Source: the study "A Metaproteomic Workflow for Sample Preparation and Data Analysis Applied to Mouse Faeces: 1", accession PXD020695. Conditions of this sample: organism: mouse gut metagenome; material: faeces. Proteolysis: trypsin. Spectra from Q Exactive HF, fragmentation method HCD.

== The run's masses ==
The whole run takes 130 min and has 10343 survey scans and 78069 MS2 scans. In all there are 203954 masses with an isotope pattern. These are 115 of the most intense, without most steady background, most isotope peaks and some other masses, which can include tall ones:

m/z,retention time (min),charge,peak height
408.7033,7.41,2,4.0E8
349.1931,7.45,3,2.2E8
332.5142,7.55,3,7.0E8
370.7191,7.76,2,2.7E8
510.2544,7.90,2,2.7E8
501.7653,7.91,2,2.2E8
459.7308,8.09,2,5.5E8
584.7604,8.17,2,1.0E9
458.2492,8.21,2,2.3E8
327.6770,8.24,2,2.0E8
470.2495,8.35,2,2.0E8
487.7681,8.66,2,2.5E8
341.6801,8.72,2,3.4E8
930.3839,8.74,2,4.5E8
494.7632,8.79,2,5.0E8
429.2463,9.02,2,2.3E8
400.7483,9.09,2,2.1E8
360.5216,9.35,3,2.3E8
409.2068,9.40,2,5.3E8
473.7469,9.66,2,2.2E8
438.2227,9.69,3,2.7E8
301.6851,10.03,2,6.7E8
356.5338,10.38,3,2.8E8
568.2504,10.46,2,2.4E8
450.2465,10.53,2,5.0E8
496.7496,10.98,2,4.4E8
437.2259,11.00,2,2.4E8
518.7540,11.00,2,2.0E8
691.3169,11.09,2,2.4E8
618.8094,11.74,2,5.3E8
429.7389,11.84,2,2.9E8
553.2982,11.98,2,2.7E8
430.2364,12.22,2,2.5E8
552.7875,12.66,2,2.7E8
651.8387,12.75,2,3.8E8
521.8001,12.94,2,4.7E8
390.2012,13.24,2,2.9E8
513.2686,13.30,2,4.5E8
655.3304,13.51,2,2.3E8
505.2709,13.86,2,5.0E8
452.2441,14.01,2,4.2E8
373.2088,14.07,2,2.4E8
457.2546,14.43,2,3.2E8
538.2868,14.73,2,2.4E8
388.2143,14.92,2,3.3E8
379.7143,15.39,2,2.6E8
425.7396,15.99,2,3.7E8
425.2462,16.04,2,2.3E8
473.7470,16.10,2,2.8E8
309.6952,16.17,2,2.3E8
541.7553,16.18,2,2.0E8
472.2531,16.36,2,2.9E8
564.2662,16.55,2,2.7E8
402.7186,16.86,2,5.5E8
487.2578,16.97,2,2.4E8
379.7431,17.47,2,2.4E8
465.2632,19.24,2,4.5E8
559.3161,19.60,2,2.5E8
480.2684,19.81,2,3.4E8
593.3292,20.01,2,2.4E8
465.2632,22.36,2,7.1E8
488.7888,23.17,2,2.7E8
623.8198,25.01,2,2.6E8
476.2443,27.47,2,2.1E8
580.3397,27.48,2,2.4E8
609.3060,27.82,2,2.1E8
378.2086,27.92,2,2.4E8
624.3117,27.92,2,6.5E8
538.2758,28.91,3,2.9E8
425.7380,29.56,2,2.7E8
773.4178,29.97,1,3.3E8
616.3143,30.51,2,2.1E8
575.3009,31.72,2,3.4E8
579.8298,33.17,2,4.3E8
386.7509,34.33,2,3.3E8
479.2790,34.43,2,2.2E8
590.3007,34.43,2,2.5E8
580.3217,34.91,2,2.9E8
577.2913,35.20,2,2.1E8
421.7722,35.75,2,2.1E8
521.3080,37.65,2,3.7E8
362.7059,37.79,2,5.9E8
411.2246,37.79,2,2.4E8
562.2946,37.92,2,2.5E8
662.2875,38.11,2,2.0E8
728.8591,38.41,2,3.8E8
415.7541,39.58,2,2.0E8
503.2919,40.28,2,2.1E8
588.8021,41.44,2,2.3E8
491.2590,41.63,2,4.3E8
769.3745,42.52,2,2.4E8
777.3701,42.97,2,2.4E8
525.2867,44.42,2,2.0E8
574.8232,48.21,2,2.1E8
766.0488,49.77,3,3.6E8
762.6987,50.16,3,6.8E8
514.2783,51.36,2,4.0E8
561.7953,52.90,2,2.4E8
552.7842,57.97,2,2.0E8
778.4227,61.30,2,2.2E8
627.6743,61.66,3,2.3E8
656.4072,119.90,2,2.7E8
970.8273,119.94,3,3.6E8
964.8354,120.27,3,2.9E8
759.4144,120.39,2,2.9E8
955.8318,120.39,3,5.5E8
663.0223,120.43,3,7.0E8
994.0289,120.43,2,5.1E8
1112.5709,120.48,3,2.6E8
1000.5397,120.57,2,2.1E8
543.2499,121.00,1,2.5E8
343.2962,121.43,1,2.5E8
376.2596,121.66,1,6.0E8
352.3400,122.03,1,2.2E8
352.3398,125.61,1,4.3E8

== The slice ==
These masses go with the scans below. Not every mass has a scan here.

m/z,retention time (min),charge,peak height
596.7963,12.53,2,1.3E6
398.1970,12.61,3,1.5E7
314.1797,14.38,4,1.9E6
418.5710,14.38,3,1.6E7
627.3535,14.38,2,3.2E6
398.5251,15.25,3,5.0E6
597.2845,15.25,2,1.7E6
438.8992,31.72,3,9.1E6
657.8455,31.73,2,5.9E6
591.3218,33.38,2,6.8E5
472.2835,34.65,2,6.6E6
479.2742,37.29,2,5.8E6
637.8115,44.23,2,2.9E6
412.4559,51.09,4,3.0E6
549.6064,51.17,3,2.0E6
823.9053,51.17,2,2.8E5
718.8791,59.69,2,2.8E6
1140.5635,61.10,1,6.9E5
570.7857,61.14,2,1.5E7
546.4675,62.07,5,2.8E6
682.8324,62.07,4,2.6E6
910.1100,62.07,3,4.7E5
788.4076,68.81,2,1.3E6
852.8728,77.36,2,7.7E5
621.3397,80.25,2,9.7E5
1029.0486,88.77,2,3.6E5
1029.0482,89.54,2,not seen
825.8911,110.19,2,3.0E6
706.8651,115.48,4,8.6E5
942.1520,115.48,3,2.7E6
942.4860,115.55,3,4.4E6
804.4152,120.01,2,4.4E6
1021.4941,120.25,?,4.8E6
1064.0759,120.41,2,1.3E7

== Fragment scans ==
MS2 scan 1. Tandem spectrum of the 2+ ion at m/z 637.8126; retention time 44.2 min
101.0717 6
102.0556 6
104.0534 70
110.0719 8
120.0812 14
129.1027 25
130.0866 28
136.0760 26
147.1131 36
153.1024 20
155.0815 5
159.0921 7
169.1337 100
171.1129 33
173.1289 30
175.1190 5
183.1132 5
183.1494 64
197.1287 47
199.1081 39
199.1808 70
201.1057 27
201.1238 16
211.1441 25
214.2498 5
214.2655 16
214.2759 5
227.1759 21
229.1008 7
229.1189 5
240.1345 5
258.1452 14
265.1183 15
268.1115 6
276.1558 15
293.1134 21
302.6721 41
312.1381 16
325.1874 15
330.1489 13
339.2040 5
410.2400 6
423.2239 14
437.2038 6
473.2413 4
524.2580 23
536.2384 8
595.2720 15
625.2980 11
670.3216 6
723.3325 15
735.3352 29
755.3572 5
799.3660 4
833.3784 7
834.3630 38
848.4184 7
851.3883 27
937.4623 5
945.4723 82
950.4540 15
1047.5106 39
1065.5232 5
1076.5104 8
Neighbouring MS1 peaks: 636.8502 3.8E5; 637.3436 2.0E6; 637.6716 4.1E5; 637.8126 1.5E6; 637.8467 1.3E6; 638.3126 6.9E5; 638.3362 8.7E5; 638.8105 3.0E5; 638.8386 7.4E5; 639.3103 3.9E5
Candidate sequences: not identified

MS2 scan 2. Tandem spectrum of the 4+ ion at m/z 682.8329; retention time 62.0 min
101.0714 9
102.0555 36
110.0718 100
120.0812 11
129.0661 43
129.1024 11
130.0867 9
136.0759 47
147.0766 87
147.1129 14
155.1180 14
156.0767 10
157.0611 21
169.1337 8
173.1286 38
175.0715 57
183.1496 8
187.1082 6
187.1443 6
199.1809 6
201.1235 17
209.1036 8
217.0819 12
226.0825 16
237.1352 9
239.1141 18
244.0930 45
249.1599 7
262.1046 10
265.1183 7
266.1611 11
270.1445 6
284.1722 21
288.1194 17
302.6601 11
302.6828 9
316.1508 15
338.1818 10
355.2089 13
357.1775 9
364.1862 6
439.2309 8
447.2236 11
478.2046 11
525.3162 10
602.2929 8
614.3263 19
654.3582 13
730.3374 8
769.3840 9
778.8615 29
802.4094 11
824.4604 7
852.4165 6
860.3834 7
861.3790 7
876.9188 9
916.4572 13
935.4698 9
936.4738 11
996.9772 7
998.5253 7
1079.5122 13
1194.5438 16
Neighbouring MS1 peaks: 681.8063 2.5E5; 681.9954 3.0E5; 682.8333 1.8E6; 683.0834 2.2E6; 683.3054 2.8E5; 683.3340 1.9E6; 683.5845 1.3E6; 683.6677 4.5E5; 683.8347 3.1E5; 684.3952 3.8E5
Candidate sequences: {"SSSLYTVHTPVPAGHDYFDEGLAHK": "99%"}
What each peak is: 147.1129 -> y1+ | 284.1722 -> y2+ | 355.2089 -> y3+ | 525.3162 -> y5+ | 654.3582 -> y6+ | 769.3840 -> y7+ | 916.4572 -> y8+ | 1079.5122 -> y9+ | 1194.5438 -> y10+ | 730.3374 -> y13++ | 778.8615 -> y14++ | 876.9188 -> y16++ | 175.0715 -> b2+ | 262.1046 -> b3+ | 129.1024 -> y1-H2O+ | 130.0867 -> y1-NH3+ | 266.1611 -> y2-H2O+ | 338.1818 -> y3-NH3+ | 157.0611 -> b2-H2O+ | 244.0930 -> b3-H2O+ | 357.1775 -> b4-H2O+ | 147.0766 -> a2+ | 101.0714 -> internal AG-CO | 129.0661 -> internal AG | 173.1286 -> internal SL-CO | 201.1235 -> internal SL | 209.1036 -> internal AH | 237.1352 -> internal VH | 239.1141 -> internal HT | 265.1183 -> internal YT | 364.1862 -> internal SLY | 439.2309 -> internal TVHT | 478.2046 -> internal PAGHD | 102.0555 -> imm(E) | 110.0718 -> imm(H) | 120.0812 -> imm(F) | 136.0759 -> imm(Y)

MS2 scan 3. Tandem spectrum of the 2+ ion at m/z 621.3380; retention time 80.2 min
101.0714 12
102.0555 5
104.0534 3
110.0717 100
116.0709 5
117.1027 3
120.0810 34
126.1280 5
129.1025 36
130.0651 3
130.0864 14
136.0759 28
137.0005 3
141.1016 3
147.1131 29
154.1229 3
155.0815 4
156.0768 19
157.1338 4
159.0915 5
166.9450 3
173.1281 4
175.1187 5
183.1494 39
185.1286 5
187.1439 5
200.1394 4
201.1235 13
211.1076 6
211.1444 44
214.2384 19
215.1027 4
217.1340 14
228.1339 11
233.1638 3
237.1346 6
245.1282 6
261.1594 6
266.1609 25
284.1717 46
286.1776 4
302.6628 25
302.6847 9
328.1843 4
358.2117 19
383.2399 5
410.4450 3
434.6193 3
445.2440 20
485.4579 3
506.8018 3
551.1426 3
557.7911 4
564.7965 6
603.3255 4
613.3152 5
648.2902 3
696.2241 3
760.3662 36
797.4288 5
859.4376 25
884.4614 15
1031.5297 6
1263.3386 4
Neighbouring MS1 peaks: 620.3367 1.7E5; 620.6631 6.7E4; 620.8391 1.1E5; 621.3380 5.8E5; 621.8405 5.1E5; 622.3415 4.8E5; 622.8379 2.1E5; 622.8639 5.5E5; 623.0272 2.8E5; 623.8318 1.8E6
Candidate sequences: no reliable match

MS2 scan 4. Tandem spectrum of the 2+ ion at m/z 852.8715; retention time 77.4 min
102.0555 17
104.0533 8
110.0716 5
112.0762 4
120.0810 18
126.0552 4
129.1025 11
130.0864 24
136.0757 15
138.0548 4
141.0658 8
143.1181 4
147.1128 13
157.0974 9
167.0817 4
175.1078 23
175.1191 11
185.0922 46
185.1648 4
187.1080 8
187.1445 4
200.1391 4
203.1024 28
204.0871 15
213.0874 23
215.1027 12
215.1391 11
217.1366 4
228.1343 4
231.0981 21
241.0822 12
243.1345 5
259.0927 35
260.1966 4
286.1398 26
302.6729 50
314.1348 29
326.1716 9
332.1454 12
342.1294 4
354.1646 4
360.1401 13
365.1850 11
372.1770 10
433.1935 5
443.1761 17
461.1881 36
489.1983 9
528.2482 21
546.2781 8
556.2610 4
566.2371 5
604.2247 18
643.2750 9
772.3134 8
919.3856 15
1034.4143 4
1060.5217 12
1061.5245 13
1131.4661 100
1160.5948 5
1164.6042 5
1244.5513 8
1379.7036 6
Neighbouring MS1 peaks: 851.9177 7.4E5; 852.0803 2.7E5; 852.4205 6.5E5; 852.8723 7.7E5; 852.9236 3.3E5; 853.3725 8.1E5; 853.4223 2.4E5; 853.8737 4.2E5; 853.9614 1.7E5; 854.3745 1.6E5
Candidate sequences: {"NTDQLPDFEDYSMK at M+2": "80%", "N[Deamidated]TDQLPDFEDYSMK at M+1": "15%"}
What each peak is (top candidate): 147.1128 -> y1+ | 365.1850 -> y3+ | 528.2482 -> y4+ | 643.2750 -> y5+ | 772.3134 -> y6+ | 919.3856 -> y7+ | 1034.4143 -> y8+ | 1131.4661 -> y9+ | 566.2371 -> y9++ | 1244.5513 -> y10+ | 129.1025 -> y1-H2O+ | 130.0864 -> y1-NH3+ | 326.1716 -> internal LPD | 489.1983 -> internal PDFE | 604.2247 -> internal PDFED | 102.0555 -> imm(E) | 104.0533 -> imm(M) | 120.0810 -> imm(F) | 136.0757 -> imm(Y)

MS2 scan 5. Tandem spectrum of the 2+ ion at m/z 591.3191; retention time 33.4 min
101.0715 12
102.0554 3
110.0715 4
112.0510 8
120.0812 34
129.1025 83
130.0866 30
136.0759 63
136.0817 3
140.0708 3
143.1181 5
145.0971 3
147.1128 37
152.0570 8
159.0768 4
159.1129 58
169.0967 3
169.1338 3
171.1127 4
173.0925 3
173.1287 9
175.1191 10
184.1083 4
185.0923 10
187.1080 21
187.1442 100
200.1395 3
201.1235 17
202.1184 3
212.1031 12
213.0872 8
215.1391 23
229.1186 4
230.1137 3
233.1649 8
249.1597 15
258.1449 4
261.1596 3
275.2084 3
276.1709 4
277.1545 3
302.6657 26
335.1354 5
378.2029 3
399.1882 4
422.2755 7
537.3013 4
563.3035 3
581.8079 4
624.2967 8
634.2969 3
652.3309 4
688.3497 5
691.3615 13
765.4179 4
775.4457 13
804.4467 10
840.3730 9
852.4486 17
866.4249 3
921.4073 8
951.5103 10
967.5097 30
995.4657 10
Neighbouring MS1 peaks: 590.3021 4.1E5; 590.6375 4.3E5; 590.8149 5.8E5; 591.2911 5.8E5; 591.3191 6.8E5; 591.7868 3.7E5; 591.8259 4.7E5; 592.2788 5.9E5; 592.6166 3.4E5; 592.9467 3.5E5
Candidate sequences: {"QTVSLDDFKK at M+1": "99%"}
What each peak is: 147.1128 -> y1+ | 275.2084 -> y2+ | 422.2755 -> y3+ | 537.3013 -> y4+ | 652.3309 -> y5+ | 765.4179 -> y6+ | 852.4486 -> y7+ | 951.5103 -> y8+ | 230.1137 -> b2+ | 129.1025 -> y1-H2O+ | 130.0866 -> y1-NH3+ | 212.1031 -> b2-H2O+ | 213.0872 -> b2-NH3+ | 399.1882 -> b4-NH3+ | 101.0715 -> a1+ | 202.1184 -> a2+ | 581.8079 -> precursor-H2O++ | 120.0812 -> imm(F)

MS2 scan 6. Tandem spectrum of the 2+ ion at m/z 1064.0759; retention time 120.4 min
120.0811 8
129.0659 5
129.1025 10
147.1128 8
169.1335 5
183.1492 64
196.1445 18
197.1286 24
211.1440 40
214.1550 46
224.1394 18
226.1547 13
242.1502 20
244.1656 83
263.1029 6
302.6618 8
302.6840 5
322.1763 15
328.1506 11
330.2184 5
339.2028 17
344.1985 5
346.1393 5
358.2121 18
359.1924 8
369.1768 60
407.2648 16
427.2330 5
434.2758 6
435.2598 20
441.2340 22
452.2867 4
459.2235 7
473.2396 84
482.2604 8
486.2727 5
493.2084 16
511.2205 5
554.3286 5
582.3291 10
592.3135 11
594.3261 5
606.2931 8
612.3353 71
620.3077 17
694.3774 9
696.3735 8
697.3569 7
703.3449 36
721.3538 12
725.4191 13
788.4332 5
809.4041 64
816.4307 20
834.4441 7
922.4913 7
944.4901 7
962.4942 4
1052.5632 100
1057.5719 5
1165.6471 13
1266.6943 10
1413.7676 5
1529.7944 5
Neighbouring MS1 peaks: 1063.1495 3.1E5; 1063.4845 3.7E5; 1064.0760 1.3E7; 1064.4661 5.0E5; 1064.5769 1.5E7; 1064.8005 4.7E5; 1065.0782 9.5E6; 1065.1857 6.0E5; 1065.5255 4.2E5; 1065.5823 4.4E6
Candidate sequences: no confident match

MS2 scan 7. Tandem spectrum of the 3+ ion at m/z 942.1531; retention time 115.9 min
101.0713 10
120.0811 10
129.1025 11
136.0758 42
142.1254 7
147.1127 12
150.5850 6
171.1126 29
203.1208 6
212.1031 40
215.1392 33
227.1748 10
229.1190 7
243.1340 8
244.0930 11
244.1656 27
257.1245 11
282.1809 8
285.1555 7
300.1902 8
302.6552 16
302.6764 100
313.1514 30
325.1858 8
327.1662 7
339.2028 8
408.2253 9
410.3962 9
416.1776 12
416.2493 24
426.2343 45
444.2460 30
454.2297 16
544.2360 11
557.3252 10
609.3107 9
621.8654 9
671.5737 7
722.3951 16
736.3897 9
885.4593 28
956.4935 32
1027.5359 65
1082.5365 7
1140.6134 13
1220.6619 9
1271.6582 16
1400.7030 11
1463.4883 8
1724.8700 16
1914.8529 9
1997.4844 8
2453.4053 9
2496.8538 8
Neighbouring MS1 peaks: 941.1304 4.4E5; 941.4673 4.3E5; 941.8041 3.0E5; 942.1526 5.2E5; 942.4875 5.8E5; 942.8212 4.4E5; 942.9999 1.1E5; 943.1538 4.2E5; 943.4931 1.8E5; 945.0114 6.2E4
Candidate sequences: {"IGSSVITADQQPNIEMIAAYLNNHPK": "99%"}
What each peak is: 147.1127 -> y1+ | 244.1656 -> y2+ | 609.3107 -> y5+ | 722.3951 -> y6+ | 885.4593 -> y7+ | 956.4935 -> y8+ | 1027.5359 -> y9+ | 1140.6134 -> y10+ | 1271.6582 -> y11+ | 1400.7030 -> y12+ | 1724.8700 -> y15+ | 171.1126 -> b2+ | 444.2460 -> b5+ | 557.3252 -> b6+ | 129.1025 -> y1-H2O+ | 327.1662 -> b4-H2O+ | 426.2343 -> b5-H2O+ | 416.2493 -> a5+ | 212.1031 -> internal PN | 215.1392 -> internal IT | 243.1340 -> internal IE | 244.0930 -> internal DQ | 257.1245 -> internal QQ | 282.1809 -> internal SVI-H2O | 300.1902 -> internal SVI | 325.1858 -> internal PNI | 416.1776 -> internal TADQ | 454.2297 -> internal PNIE | 101.0713 -> imm(Q) | 136.0758 -> imm(Y)

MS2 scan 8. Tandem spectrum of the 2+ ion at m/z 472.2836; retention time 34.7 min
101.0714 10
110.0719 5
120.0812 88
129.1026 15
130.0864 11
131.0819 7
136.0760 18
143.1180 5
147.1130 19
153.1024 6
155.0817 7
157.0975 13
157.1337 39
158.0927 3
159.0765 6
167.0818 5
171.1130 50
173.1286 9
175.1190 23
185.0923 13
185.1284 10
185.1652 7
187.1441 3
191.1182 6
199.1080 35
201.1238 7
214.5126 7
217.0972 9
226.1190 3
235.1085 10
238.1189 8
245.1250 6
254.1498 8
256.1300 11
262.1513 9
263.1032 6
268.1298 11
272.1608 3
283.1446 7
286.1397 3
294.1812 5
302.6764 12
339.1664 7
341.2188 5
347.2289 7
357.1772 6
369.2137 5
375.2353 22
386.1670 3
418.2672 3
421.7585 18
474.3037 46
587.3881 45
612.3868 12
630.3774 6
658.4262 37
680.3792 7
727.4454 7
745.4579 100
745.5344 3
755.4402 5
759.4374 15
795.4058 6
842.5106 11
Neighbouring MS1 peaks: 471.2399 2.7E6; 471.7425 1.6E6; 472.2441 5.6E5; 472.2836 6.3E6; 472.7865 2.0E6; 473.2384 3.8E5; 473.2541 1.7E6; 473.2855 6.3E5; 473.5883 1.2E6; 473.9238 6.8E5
Candidate sequences: {"TPSALVLSR": "99%"}
What each peak is: 175.1190 -> y1+ | 262.1513 -> y2+ | 375.2353 -> y3+ | 474.3037 -> y4+ | 587.3881 -> y5+ | 658.4262 -> y6+ | 745.4579 -> y7+ | 842.5106 -> y8+ | 421.7585 -> y8++ | 199.1080 -> b2+ | 286.1397 -> b3+ | 357.1772 -> b4+ | 158.0927 -> y1-NH3+ | 245.1250 -> y2-NH3+ | 727.4454 -> y7-H2O+ | 268.1298 -> b3-H2O+ | 339.1664 -> b4-H2O+ | 171.1130 -> a2+ | 131.0819 -> internal SA-CO | 157.0975 -> internal PS-CO | 157.1337 -> internal AL-CO | 159.0765 -> internal SA | 167.0818 -> internal PS-H2O | 173.1286 -> internal LS-CO | 185.0923 -> internal PS | 185.1284 -> internal AL | 201.1238 -> internal LS | 238.1189 -> internal PSA-H2O | 254.1498 -> internal SAL-H2O | 256.1300 -> internal PSA | 272.1608 -> internal SAL | 369.2137 -> internal PSAL

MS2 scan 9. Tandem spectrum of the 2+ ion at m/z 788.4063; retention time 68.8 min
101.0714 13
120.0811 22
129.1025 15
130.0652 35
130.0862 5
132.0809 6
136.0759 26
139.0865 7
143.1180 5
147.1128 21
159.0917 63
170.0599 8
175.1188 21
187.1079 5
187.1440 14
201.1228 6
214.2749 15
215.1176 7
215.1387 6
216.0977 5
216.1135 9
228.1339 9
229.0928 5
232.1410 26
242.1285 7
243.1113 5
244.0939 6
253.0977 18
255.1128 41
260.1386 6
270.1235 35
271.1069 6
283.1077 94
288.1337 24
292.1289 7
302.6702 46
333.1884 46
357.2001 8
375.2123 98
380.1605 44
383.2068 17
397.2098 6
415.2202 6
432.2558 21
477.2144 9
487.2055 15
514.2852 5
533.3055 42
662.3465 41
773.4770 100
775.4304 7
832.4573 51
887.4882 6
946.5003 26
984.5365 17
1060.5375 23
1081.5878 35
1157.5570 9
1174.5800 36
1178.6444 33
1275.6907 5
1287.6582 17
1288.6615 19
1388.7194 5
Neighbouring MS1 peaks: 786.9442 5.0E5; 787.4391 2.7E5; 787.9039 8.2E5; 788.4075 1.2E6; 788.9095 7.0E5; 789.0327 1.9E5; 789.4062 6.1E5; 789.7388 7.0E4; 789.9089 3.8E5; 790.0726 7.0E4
Candidate sequences: {"WTLNNNGLETVTGR at M+1": "99%"}
What each peak is: 175.1188 -> y1+ | 232.1410 -> y2+ | 333.1884 -> y3+ | 432.2558 -> y4+ | 533.3055 -> y5+ | 662.3465 -> y6+ | 775.4304 -> y7+ | 832.4573 -> y8+ | 946.5003 -> y9+ | 1060.5375 -> y10+ | 1174.5800 -> y11+ | 1287.6582 -> y12+ | 1388.7194 -> y13+ | 288.1337 -> b2+ | 1157.5570 -> y11-NH3+ | 270.1235 -> b2-H2O+ | 383.2068 -> b3-H2O+ | 260.1386 -> a2+ | 159.0917 -> imm(W) | 1288.6615 -> y12+ isotope

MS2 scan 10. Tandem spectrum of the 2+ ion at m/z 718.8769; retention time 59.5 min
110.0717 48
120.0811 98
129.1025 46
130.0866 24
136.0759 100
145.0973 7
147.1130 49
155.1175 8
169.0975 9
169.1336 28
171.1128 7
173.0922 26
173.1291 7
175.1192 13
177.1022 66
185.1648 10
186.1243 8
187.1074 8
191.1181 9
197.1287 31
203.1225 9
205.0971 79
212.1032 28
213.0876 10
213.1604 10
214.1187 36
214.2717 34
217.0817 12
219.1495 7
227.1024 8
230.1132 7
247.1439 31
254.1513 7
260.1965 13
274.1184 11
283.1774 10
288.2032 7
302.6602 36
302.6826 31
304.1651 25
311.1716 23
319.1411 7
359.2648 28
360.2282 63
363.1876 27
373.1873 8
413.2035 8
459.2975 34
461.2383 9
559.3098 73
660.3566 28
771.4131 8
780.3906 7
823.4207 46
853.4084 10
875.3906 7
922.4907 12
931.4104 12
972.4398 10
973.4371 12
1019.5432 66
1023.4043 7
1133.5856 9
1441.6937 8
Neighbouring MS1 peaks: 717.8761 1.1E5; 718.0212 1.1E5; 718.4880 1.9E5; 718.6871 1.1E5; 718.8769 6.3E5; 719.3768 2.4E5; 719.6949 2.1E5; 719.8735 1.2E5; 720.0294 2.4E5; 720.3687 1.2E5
Candidate sequences: {"GFVNPVYTPVTDK": "99%"}
What each peak is: 147.1130 -> y1+ | 363.1876 -> y3+ | 559.3098 -> y5+ | 660.3566 -> y6+ | 823.4207 -> y7+ | 922.4907 -> y8+ | 1019.5432 -> y9+ | 1133.5856 -> y10+ | 205.0971 -> b2+ | 304.1651 -> b3+ | 129.1025 -> y1-H2O+ | 130.0866 -> y1-NH3+ | 177.1022 -> a2+ | 169.1336 -> internal PV-CO | 186.1243 -> internal VN-CO | 197.1287 -> internal PV | 212.1032 -> internal NP | 214.1187 -> internal VN | 217.0817 -> internal TD | 219.1495 -> internal FV-CO | 247.1439 -> internal FV | 311.1716 -> internal VNP | 413.2035 -> internal PVTD | 461.2383 -> internal PVYT | 120.0811 -> imm(F) | 136.0759 -> imm(Y)

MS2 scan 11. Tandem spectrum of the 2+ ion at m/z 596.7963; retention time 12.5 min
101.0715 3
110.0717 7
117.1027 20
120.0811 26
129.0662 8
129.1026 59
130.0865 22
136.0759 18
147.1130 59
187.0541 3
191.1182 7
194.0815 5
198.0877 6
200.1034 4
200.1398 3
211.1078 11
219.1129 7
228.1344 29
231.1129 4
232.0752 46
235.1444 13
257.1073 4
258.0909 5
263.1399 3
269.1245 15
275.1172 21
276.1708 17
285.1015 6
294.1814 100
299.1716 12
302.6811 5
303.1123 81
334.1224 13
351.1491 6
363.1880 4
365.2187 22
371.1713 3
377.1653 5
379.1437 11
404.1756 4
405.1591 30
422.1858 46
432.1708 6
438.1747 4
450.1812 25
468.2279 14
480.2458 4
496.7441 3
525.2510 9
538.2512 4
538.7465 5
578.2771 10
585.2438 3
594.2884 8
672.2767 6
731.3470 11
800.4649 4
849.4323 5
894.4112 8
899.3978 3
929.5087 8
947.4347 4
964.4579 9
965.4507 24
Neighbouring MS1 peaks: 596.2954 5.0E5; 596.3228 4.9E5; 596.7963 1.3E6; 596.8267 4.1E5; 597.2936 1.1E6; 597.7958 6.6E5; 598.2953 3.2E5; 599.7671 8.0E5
Candidate sequences: {"LNAYHNGEFK": "90%"}
What each peak is: 147.1130 -> y1+ | 294.1814 -> y2+ | 480.2458 -> y4+ | 594.2884 -> y5+ | 731.3470 -> y6+ | 894.4112 -> y7+ | 965.4507 -> y8+ | 228.1344 -> b2+ | 299.1716 -> b3+ | 899.3978 -> b8+ | 129.1026 -> y1-H2O+ | 130.0865 -> y1-NH3+ | 276.1708 -> y2-H2O+ | 947.4347 -> y8-H2O+ | 211.1078 -> b2-NH3+ | 377.1653 -> b7-NH3++ | 200.1398 -> a2+ | 438.1747 -> internal HNGE | 110.0717 -> imm(H) | 120.0811 -> imm(F) | 136.0759 -> imm(Y)

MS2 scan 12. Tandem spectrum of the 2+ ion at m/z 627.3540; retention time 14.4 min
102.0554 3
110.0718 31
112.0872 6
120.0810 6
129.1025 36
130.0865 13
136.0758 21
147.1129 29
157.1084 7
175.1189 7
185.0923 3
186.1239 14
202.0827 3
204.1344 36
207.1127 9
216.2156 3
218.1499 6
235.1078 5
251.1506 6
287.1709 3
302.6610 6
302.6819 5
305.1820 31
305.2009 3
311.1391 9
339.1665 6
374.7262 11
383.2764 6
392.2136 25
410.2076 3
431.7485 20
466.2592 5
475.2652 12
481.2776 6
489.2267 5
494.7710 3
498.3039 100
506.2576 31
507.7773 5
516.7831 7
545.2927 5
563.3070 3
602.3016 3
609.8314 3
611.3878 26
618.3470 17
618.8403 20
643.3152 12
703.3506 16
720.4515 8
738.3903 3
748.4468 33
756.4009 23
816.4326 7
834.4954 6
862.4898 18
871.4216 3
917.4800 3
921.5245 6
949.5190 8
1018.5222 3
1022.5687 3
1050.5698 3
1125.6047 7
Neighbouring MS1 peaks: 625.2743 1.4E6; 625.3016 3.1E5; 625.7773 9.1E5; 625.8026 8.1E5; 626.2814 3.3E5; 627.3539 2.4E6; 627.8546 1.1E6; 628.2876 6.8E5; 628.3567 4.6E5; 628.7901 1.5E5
Candidate sequences: {"RLIDIHNSTGK": "99%"}
What each peak is: 147.1129 -> y1+ | 204.1344 -> y2+ | 305.1820 -> y3+ | 392.2136 -> y4+ | 506.2576 -> y5+ | 643.3152 -> y6+ | 756.4009 -> y7+ | 871.4216 -> y8+ | 383.2764 -> b3+ | 498.3039 -> b4+ | 611.3878 -> b5+ | 748.4468 -> b6+ | 374.7262 -> b6++ | 862.4898 -> b7+ | 431.7485 -> b7++ | 949.5190 -> b8+ | 475.2652 -> b8++ | 1050.5698 -> b9+ | 129.1025 -> y1-H2O+ | 130.0865 -> y1-NH3+ | 186.1239 -> y2-H2O+ | 287.1709 -> y3-H2O+ | 489.2267 -> y5-NH3+ | 738.3903 -> y7-H2O+ | 481.2776 -> b4-NH3+ | 466.2592 -> b8-H2O++ | 516.7831 -> b9-H2O++ | 545.2927 -> b10-H2O++ | 720.4515 -> a6+ | 834.4954 -> a7+ | 921.5245 -> a8+ | 1022.5687 -> a9+ | 618.3470 -> precursor-H2O++ | 618.8403 -> precursor-NH3++ | 202.0827 -> internal NS | 251.1506 -> internal IH | 110.0718 -> imm(H) | 112.0872 -> imm(R-NH3)

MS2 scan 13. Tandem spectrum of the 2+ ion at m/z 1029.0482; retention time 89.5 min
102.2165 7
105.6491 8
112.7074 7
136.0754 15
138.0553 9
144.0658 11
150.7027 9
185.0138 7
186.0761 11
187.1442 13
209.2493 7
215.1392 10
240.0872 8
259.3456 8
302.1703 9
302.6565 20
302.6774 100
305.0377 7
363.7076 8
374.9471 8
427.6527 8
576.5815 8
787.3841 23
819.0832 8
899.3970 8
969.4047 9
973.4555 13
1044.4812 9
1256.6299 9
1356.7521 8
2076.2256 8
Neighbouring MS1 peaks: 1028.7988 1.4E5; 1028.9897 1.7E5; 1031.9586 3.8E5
Candidate sequences: {"STIIAGSGIVIAPDADLADEK at M+1": "60%"}
What each peak is: 973.4555 -> y9+ | 1044.4812 -> y10+ | 1256.6299 -> y12+ | 302.1703 -> b3+

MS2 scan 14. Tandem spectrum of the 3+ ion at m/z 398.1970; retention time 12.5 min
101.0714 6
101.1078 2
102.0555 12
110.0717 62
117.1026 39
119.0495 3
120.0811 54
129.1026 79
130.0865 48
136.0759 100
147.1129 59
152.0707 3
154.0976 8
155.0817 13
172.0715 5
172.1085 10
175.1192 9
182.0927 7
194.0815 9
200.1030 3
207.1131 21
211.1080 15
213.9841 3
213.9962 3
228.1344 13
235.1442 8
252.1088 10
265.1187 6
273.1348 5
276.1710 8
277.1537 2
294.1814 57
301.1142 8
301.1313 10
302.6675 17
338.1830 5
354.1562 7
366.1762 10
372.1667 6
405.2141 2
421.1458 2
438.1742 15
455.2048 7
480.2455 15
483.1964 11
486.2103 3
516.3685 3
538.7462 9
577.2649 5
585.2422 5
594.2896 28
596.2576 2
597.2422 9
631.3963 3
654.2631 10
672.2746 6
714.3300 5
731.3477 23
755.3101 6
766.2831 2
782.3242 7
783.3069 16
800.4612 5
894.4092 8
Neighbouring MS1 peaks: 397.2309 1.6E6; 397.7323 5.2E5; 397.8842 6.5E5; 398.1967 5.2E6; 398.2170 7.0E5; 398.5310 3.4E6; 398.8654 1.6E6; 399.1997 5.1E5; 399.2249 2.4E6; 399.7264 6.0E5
Same neutral mass as scan 11, in a different charge state and at about the same time. Recurring here: that scan's b2+, y1+, y2+, y4+, y5+, y6+ and y7+.
Candidate sequences: {"LNAYHNGEFK": "99%"}
What each peak is: 147.1129 -> y1+ | 294.1814 -> y2+ | 480.2455 -> y4+ | 594.2896 -> y5+ | 731.3477 -> y6+ | 366.1762 -> y6++ | 894.4092 -> y7+ | 228.1344 -> b2+ | 129.1026 -> y1-H2O+ | 130.0865 -> y1-NH3+ | 276.1710 -> y2-H2O+ | 277.1537 -> y2-NH3+ | 405.2141 -> y3-H2O+ | 577.2649 -> y5-NH3+ | 211.1080 -> b2-NH3+ | 172.0715 -> internal NG | 252.1088 -> internal HN | 273.1348 -> internal YH-CO | 301.1142 -> internal NGE | 301.1313 -> internal YH | 372.1667 -> internal AYH | 438.1742 -> internal HNGE | 486.2103 -> internal NAYH | 101.1078 -> imm(K) | 102.0555 -> imm(E) | 110.0717 -> imm(H) | 120.0811 -> imm(F) | 136.0759 -> imm(Y)

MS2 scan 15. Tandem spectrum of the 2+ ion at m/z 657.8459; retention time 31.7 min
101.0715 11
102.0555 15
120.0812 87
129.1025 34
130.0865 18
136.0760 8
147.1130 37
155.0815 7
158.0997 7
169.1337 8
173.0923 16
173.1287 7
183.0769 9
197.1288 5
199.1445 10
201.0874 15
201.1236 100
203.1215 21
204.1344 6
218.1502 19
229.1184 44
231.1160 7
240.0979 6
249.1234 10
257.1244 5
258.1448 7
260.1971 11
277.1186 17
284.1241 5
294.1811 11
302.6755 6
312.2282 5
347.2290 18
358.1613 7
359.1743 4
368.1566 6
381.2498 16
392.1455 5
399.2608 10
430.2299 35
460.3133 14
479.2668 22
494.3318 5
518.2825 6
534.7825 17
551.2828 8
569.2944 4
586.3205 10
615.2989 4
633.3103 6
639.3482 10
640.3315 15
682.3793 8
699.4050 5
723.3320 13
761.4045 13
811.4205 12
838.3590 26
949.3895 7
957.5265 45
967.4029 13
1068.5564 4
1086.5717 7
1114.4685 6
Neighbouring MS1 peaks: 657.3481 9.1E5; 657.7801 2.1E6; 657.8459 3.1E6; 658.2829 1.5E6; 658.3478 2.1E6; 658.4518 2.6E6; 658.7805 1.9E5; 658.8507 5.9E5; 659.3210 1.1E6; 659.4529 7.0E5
Candidate sequences: {"DIEPVKDELEK": "99%"}
What each peak is: 147.1130 -> y1+ | 518.2825 -> y4+ | 633.3103 -> y5+ | 761.4045 -> y6+ | 957.5265 -> y8+ | 479.2668 -> y8++ | 1086.5717 -> y9+ | 229.1184 -> b2+ | 358.1613 -> b3+ | 682.3793 -> b6+ | 129.1025 -> y1-H2O+ | 130.0865 -> y1-NH3+ | 258.1448 -> y2-H2O+ | 615.2989 -> y5-H2O+ | 1068.5564 -> y9-H2O+ | 534.7825 -> y9-H2O++ | 201.1236 -> a2+ | 569.2944 -> internal PVKDE | 102.0555 -> imm(E)

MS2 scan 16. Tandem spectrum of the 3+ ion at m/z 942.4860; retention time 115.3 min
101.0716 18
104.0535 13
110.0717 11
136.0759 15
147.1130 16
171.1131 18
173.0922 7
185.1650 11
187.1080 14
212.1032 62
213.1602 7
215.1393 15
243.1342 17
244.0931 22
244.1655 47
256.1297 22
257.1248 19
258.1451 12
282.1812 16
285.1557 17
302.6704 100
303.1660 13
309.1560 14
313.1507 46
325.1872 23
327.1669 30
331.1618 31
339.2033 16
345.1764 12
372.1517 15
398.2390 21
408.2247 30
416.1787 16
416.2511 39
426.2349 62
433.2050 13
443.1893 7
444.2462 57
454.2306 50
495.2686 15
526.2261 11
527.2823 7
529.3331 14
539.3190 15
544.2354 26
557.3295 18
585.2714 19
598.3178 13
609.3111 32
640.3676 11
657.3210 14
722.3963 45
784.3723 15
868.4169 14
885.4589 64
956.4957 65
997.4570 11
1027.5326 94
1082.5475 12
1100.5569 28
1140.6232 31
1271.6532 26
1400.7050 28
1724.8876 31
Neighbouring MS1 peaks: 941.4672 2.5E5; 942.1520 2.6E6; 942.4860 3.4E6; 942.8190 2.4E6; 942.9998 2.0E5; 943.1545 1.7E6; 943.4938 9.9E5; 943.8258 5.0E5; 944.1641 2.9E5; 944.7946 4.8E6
Candidate sequences: {"IGSSVITADQQPNIEMIAAYLNNHPK at M+1": "98%"}
What each peak is: 147.1130 -> y1+ | 244.1655 -> y2+ | 495.2686 -> y4+ | 609.3111 -> y5+ | 722.3963 -> y6+ | 885.4589 -> y7+ | 956.4957 -> y8+ | 1027.5326 -> y9+ | 1140.6232 -> y10+ | 1271.6532 -> y11+ | 1400.7050 -> y12+ | 1724.8876 -> y15+ | 171.1131 -> b2+ | 258.1451 -> b3+ | 345.1764 -> b4+ | 444.2462 -> b5+ | 557.3295 -> b6+ | 1100.5569 -> b11+ | 327.1669 -> b4-H2O+ | 426.2349 -> b5-H2O+ | 539.3190 -> b6-H2O+ | 640.3676 -> b7-H2O+ | 1082.5475 -> b11-H2O+ | 416.2511 -> a5+ | 529.3331 -> a6+ | 173.0922 -> internal TA | 185.1650 -> internal VI-CO | 187.1080 -> internal SV | 212.1032 -> internal PN | 213.1602 -> internal VI | 215.1393 -> internal IT | 243.1342 -> internal IE | 244.0931 -> internal DQ | 257.1248 -> internal QQ | 325.1872 -> internal PNI | 331.1618 -> internal GSSV | 372.1517 -> internal DQQ | 416.1787 -> internal TADQ | 443.1893 -> internal ADQQ | 454.2306 -> internal PNIE | 585.2714 -> internal PNIEM | 101.0716 -> imm(Q) | 104.0535 -> imm(M) | 110.0717 -> imm(H) | 136.0759 -> imm(Y)

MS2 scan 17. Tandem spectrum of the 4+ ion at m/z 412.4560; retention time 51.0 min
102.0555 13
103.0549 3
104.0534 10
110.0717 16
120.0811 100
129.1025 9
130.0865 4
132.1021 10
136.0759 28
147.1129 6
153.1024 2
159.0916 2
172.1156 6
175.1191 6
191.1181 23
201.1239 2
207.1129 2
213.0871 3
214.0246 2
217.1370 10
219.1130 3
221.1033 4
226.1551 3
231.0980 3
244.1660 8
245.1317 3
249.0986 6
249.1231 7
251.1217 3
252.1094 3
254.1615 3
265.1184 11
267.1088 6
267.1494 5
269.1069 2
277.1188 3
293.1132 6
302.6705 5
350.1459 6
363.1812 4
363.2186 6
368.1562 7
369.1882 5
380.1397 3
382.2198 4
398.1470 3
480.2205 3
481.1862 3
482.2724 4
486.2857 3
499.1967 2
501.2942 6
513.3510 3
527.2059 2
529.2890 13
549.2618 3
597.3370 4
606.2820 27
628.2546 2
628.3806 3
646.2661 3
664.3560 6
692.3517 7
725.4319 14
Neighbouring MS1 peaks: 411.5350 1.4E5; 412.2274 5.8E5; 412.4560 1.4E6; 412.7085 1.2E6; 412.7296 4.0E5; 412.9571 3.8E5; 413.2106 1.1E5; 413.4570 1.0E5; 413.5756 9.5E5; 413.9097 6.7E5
Candidate sequences: {"TEHMFFDPERIPK": "99%"}
What each peak is: 147.1129 -> y1+ | 244.1660 -> y2+ | 513.3510 -> y4+ | 231.0980 -> b2+ | 368.1562 -> b3+ | 499.1967 -> b4+ | 646.2661 -> b5+ | 129.1025 -> y1-H2O+ | 130.0865 -> y1-NH3+ | 226.1551 -> y2-H2O+ | 213.0871 -> b2-H2O+ | 350.1459 -> b3-H2O+ | 481.1862 -> b4-H2O+ | 628.2546 -> b5-H2O+ | 380.1397 -> internal EHM-H2O | 398.1470 -> internal EHM | 102.0555 -> imm(E) | 104.0534 -> imm(M) | 110.0717 -> imm(H) | 120.0811 -> imm(F)

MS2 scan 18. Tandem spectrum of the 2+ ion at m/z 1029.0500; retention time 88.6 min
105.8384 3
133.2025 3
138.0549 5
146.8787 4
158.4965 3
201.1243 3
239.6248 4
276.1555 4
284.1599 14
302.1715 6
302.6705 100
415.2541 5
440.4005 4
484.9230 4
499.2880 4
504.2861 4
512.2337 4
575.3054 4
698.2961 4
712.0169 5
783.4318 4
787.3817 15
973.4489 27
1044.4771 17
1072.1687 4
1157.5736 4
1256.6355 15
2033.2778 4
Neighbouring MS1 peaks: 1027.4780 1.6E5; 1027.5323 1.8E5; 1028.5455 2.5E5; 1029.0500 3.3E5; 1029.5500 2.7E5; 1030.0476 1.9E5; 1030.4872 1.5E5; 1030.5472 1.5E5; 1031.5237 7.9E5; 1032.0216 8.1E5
Candidate sequences: {"STIIAGSGIVIAPDADLADEK at M+1": "90%"}
What each peak is: 276.1555 -> y2+ | 575.3054 -> y5+ | 973.4489 -> y9+ | 1044.4771 -> y10+ | 1157.5736 -> y11+ | 1256.6355 -> y12+ | 302.1715 -> b3+ | 415.2541 -> b4+ | 284.1599 -> b3-H2O+ | 512.2337 -> internal PDADL

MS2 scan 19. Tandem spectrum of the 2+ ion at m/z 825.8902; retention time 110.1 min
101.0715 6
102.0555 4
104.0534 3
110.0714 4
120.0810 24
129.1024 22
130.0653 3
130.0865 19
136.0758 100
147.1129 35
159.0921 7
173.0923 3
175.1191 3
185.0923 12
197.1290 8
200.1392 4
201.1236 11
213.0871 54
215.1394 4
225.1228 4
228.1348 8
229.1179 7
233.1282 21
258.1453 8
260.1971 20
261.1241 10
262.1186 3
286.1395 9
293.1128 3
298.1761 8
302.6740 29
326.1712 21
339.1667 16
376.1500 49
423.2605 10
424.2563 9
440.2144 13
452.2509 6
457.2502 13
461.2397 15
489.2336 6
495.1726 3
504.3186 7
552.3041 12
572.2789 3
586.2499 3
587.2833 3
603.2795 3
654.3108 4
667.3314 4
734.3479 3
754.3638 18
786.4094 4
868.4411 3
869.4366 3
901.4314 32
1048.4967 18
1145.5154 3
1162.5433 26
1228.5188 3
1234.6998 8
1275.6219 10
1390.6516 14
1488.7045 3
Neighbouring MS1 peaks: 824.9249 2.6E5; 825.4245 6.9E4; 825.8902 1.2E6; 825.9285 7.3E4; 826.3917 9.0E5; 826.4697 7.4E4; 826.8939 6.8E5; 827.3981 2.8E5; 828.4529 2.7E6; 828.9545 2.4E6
Candidate sequences: {"YPDINFFSDEYLK": "99%"}
What each peak is: 147.1129 -> y1+ | 260.1971 -> y2+ | 423.2605 -> y3+ | 552.3041 -> y4+ | 667.3314 -> y5+ | 754.3638 -> y6+ | 901.4314 -> y7+ | 1048.4967 -> y8+ | 1162.5433 -> y9+ | 1275.6219 -> y10+ | 1390.6516 -> y11+ | 261.1241 -> b2+ | 376.1500 -> b3+ | 489.2336 -> b4+ | 603.2795 -> b5+ | 1228.5188 -> b10+ | 129.1024 -> y1-H2O+ | 130.0865 -> y1-NH3+ | 1145.5154 -> y9-NH3+ | 586.2499 -> b5-NH3+ | 233.1282 -> a2+ | 461.2397 -> a4+ | 185.0923 -> internal PD-CO | 200.1392 -> internal IN-CO | 201.1236 -> internal DI-CO | 213.0871 -> internal PD | 228.1348 -> internal IN | 229.1179 -> internal DI | 262.1186 -> internal NF | 293.1128 -> internal EY | 326.1712 -> internal PDI | 440.2144 -> internal PDIN | 495.1726 -> internal SDEY | 587.2833 -> internal PDINF | 734.3479 -> internal PDINFF | 102.0555 -> imm(E) | 120.0810 -> imm(F) | 136.0758 -> imm(Y)

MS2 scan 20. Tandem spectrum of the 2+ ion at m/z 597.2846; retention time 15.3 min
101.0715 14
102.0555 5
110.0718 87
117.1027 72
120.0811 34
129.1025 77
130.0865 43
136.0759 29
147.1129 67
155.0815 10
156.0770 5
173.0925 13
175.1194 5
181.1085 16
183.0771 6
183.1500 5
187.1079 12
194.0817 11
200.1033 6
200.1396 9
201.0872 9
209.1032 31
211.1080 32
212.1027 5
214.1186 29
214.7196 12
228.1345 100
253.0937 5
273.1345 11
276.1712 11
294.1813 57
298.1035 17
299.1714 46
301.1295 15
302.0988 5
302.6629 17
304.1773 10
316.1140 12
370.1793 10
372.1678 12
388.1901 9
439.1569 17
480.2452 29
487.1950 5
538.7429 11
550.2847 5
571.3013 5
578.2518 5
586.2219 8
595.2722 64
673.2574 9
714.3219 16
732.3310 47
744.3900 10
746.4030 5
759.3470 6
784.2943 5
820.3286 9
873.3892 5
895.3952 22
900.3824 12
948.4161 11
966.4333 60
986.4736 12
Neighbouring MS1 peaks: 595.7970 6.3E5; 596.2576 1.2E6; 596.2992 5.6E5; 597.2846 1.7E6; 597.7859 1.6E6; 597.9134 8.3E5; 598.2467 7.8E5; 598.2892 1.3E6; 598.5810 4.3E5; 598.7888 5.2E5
Against scan 11, this peptide measures about 0.98 Da heavier. Shared peaks include that scan's b2+, b3+, y1+, y2+ and y4+. Moved by the same mass: scan 11's b8+ to 900.3824, y5+ to 595.2722, y6+ to 732.3310, y7+ to 895.3952, y8+ to 966.4333.
Candidate sequences: {"LNAYHN[Deamidated]GEFK": "99%"}
What each peak is: 147.1129 -> y1+ | 294.1813 -> y2+ | 480.2452 -> y4+ | 595.2722 -> y5+ | 732.3310 -> y6+ | 895.3952 -> y7+ | 966.4333 -> y8+ | 228.1345 -> b2+ | 299.1714 -> b3+ | 714.3219 -> b6+ | 900.3824 -> b8+ | 129.1025 -> y1-H2O+ | 130.0865 -> y1-NH3+ | 276.1712 -> y2-H2O+ | 578.2518 -> y5-NH3+ | 948.4161 -> y8-H2O+ | 211.1080 -> b2-NH3+ | 200.1396 -> a2+ | 253.0937 -> internal HN[Deamidated] | 273.1345 -> internal YH-CO | 301.1295 -> internal YH | 302.0988 -> internal N[Deamidated]GE | 372.1678 -> internal AYH | 439.1569 -> internal HN[Deamidated]GE | 487.1950 -> internal AYHN[Deamidated] | 102.0555 -> imm(E) | 110.0718 -> imm(H) | 120.0811 -> imm(F) | 136.0759 -> imm(Y)

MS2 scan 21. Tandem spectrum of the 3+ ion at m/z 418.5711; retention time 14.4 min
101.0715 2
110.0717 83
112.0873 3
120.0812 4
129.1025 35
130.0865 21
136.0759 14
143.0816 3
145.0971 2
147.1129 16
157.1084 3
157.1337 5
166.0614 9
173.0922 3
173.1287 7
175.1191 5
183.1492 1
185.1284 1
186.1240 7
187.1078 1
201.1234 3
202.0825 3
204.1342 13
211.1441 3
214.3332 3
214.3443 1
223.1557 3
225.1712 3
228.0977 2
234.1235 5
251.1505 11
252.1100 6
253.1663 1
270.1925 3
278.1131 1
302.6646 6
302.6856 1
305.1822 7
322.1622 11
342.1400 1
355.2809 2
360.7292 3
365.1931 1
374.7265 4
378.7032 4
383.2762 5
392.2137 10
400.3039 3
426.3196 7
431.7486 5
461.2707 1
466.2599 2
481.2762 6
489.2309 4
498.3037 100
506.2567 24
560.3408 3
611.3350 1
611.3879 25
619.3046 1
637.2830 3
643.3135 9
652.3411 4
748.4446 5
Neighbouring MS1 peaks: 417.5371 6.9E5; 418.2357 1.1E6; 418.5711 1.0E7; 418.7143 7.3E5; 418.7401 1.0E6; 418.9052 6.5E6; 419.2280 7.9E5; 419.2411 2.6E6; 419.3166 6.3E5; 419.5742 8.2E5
The same neutral mass as scan 12, in a different charge state and at about the same time. The peaks in common include that scan's b6++, b7++, y1+, y2+, y3+, y4+, y5+ and y6+.
Candidate sequences: {"RLIDIHNSTGK": "99%"}
What each peak is: 147.1129 -> y1+ | 204.1342 -> y2+ | 305.1822 -> y3+ | 392.2137 -> y4+ | 506.2567 -> y5+ | 643.3135 -> y6+ | 322.1622 -> y6++ | 378.7032 -> y7++ | 270.1925 -> b2+ | 383.2762 -> b3+ | 498.3037 -> b4+ | 611.3879 -> b5+ | 748.4446 -> b6+ | 374.7265 -> b6++ | 431.7486 -> b7++ | 129.1025 -> y1-H2O+ | 130.0865 -> y1-NH3+ | 186.1240 -> y2-H2O+ | 187.1078 -> y2-NH3+ | 489.2309 -> y5-NH3+ | 253.1663 -> b2-NH3+ | 481.2762 -> b4-NH3+ | 466.2599 -> b8-H2O++ | 355.2809 -> a3+ | 202.0825 -> internal NS | 223.1557 -> internal IH-CO | 251.1505 -> internal IH | 252.1100 -> internal HN | 365.1931 -> internal IHN | 110.0717 -> imm(H) | 112.0873 -> imm(R-NH3)

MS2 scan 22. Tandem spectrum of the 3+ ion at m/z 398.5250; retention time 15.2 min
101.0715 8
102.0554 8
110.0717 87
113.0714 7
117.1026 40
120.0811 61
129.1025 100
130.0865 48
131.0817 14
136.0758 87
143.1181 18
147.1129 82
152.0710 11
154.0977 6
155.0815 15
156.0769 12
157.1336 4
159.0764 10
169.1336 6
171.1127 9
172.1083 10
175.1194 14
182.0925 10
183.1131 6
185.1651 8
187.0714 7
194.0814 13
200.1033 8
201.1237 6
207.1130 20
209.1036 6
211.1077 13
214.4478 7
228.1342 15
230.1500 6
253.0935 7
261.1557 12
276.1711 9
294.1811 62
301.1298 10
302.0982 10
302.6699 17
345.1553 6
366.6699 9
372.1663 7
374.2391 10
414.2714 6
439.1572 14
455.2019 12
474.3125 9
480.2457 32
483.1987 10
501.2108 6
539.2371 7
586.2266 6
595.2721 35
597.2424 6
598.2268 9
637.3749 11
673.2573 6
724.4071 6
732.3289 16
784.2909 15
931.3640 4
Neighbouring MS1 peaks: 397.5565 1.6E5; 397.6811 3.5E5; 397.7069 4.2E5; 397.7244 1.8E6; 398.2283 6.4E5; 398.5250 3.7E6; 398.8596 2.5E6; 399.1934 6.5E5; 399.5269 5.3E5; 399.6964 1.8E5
The same neutral mass as scan 20, at another charge and at about the same time. The peaks in common include that scan's b2+, y1+, y2+, y4+, y5+ and y6+.
Candidate sequences: {"LNAYHN[Deamidated]GEFK": "99%"}
What each peak is: 147.1129 -> y1+ | 294.1811 -> y2+ | 480.2457 -> y4+ | 595.2721 -> y5+ | 732.3289 -> y6+ | 366.6699 -> y6++ | 228.1342 -> b2+ | 129.1025 -> y1-H2O+ | 130.0865 -> y1-NH3+ | 276.1711 -> y2-H2O+ | 211.1077 -> b2-NH3+ | 159.0764 -> internal GE-CO | 187.0714 -> internal GE | 253.0935 -> internal HN[Deamidated] | 301.1298 -> internal YH | 302.0982 -> internal N[Deamidated]GE | 372.1663 -> internal AYH | 439.1572 -> internal HN[Deamidated]GE | 102.0554 -> imm(E) | 110.0717 -> imm(H) | 120.0811 -> imm(F) | 136.0758 -> imm(Y)

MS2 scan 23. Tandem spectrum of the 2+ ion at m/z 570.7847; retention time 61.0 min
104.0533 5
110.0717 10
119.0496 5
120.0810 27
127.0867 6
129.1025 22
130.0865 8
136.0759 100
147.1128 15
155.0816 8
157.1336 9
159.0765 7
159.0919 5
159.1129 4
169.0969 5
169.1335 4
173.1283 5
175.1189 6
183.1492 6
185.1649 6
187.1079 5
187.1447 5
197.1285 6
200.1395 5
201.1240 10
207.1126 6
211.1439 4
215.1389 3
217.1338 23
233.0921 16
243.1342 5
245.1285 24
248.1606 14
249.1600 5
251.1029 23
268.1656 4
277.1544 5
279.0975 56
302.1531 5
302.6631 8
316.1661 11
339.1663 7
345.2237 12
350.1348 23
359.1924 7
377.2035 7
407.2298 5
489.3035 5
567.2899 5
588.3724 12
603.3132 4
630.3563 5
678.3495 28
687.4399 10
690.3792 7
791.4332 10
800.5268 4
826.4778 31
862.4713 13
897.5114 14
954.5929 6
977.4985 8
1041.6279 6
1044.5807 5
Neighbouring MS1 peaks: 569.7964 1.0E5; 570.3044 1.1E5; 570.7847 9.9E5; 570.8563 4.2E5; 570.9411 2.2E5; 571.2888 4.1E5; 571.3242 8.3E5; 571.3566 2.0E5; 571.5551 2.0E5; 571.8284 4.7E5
Candidate sequences: {"YDALGMIETK": "99%"}
What each peak is: 147.1128 -> y1+ | 248.1606 -> y2+ | 377.2035 -> y3+ | 678.3495 -> y6+ | 791.4332 -> y7+ | 862.4713 -> y8+ | 977.4985 -> y9+ | 279.0975 -> b2+ | 350.1348 -> b3+ | 129.1025 -> y1-H2O+ | 130.0865 -> y1-NH3+ | 359.1924 -> y3-H2O+ | 603.3132 -> y5-H2O+ | 251.1029 -> a2+ | 215.1389 -> internal IE-CO | 243.1342 -> internal IE | 302.1531 -> internal LGM | 104.0533 -> imm(M) | 136.0759 -> imm(Y)

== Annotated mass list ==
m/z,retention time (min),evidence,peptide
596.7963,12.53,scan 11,LNAYHNGEFK
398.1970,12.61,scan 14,LNAYHNGEFK
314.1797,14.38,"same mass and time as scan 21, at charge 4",RLIDIHNSTGK
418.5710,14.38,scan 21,RLIDIHNSTGK
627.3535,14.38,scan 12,RLIDIHNSTGK
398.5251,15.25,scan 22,LNAYHN[Deamidated]GEFK
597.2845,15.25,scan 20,LNAYHN[Deamidated]GEFK
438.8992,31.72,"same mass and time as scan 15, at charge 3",DIEPVKDELEK
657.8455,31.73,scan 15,DIEPVKDELEK
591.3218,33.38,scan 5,QTVSLDDFKK at M+1
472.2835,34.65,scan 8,TPSALVLSR
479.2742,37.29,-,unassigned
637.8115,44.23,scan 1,unassigned
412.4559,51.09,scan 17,TEHMFFDPERIPK
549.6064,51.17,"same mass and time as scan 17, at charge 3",TEHMFFDPERIPK
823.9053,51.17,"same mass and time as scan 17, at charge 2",TEHMFFDPERIPK
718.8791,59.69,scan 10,GFVNPVYTPVTDK
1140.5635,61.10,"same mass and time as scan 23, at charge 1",YDALGMIETK
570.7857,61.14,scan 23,YDALGMIETK
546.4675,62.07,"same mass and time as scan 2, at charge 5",SSSLYTVHTPVPAGHDYFDEGLAHK
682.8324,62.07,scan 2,SSSLYTVHTPVPAGHDYFDEGLAHK
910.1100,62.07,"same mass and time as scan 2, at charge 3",SSSLYTVHTPVPAGHDYFDEGLAHK
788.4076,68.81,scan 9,WTLNNNGLETVTGR at M+1
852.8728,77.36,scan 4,NTDQLPDFEDYSMK at M+2 (uncertain)
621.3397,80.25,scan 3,unassigned
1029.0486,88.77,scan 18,STIIAGSGIVIAPDADLADEK at M+1
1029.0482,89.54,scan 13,STIIAGSGIVIAPDADLADEK at M+1 (uncertain)
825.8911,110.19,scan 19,YPDINFFSDEYLK
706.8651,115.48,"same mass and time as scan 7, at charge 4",IGSSVITADQQPNIEMIAAYLNNHPK
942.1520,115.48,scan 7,IGSSVITADQQPNIEMIAAYLNNHPK
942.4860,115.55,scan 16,IGSSVITADQQPNIEMIAAYLNNHPK at M+1
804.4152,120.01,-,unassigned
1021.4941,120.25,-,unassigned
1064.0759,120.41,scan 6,unassigned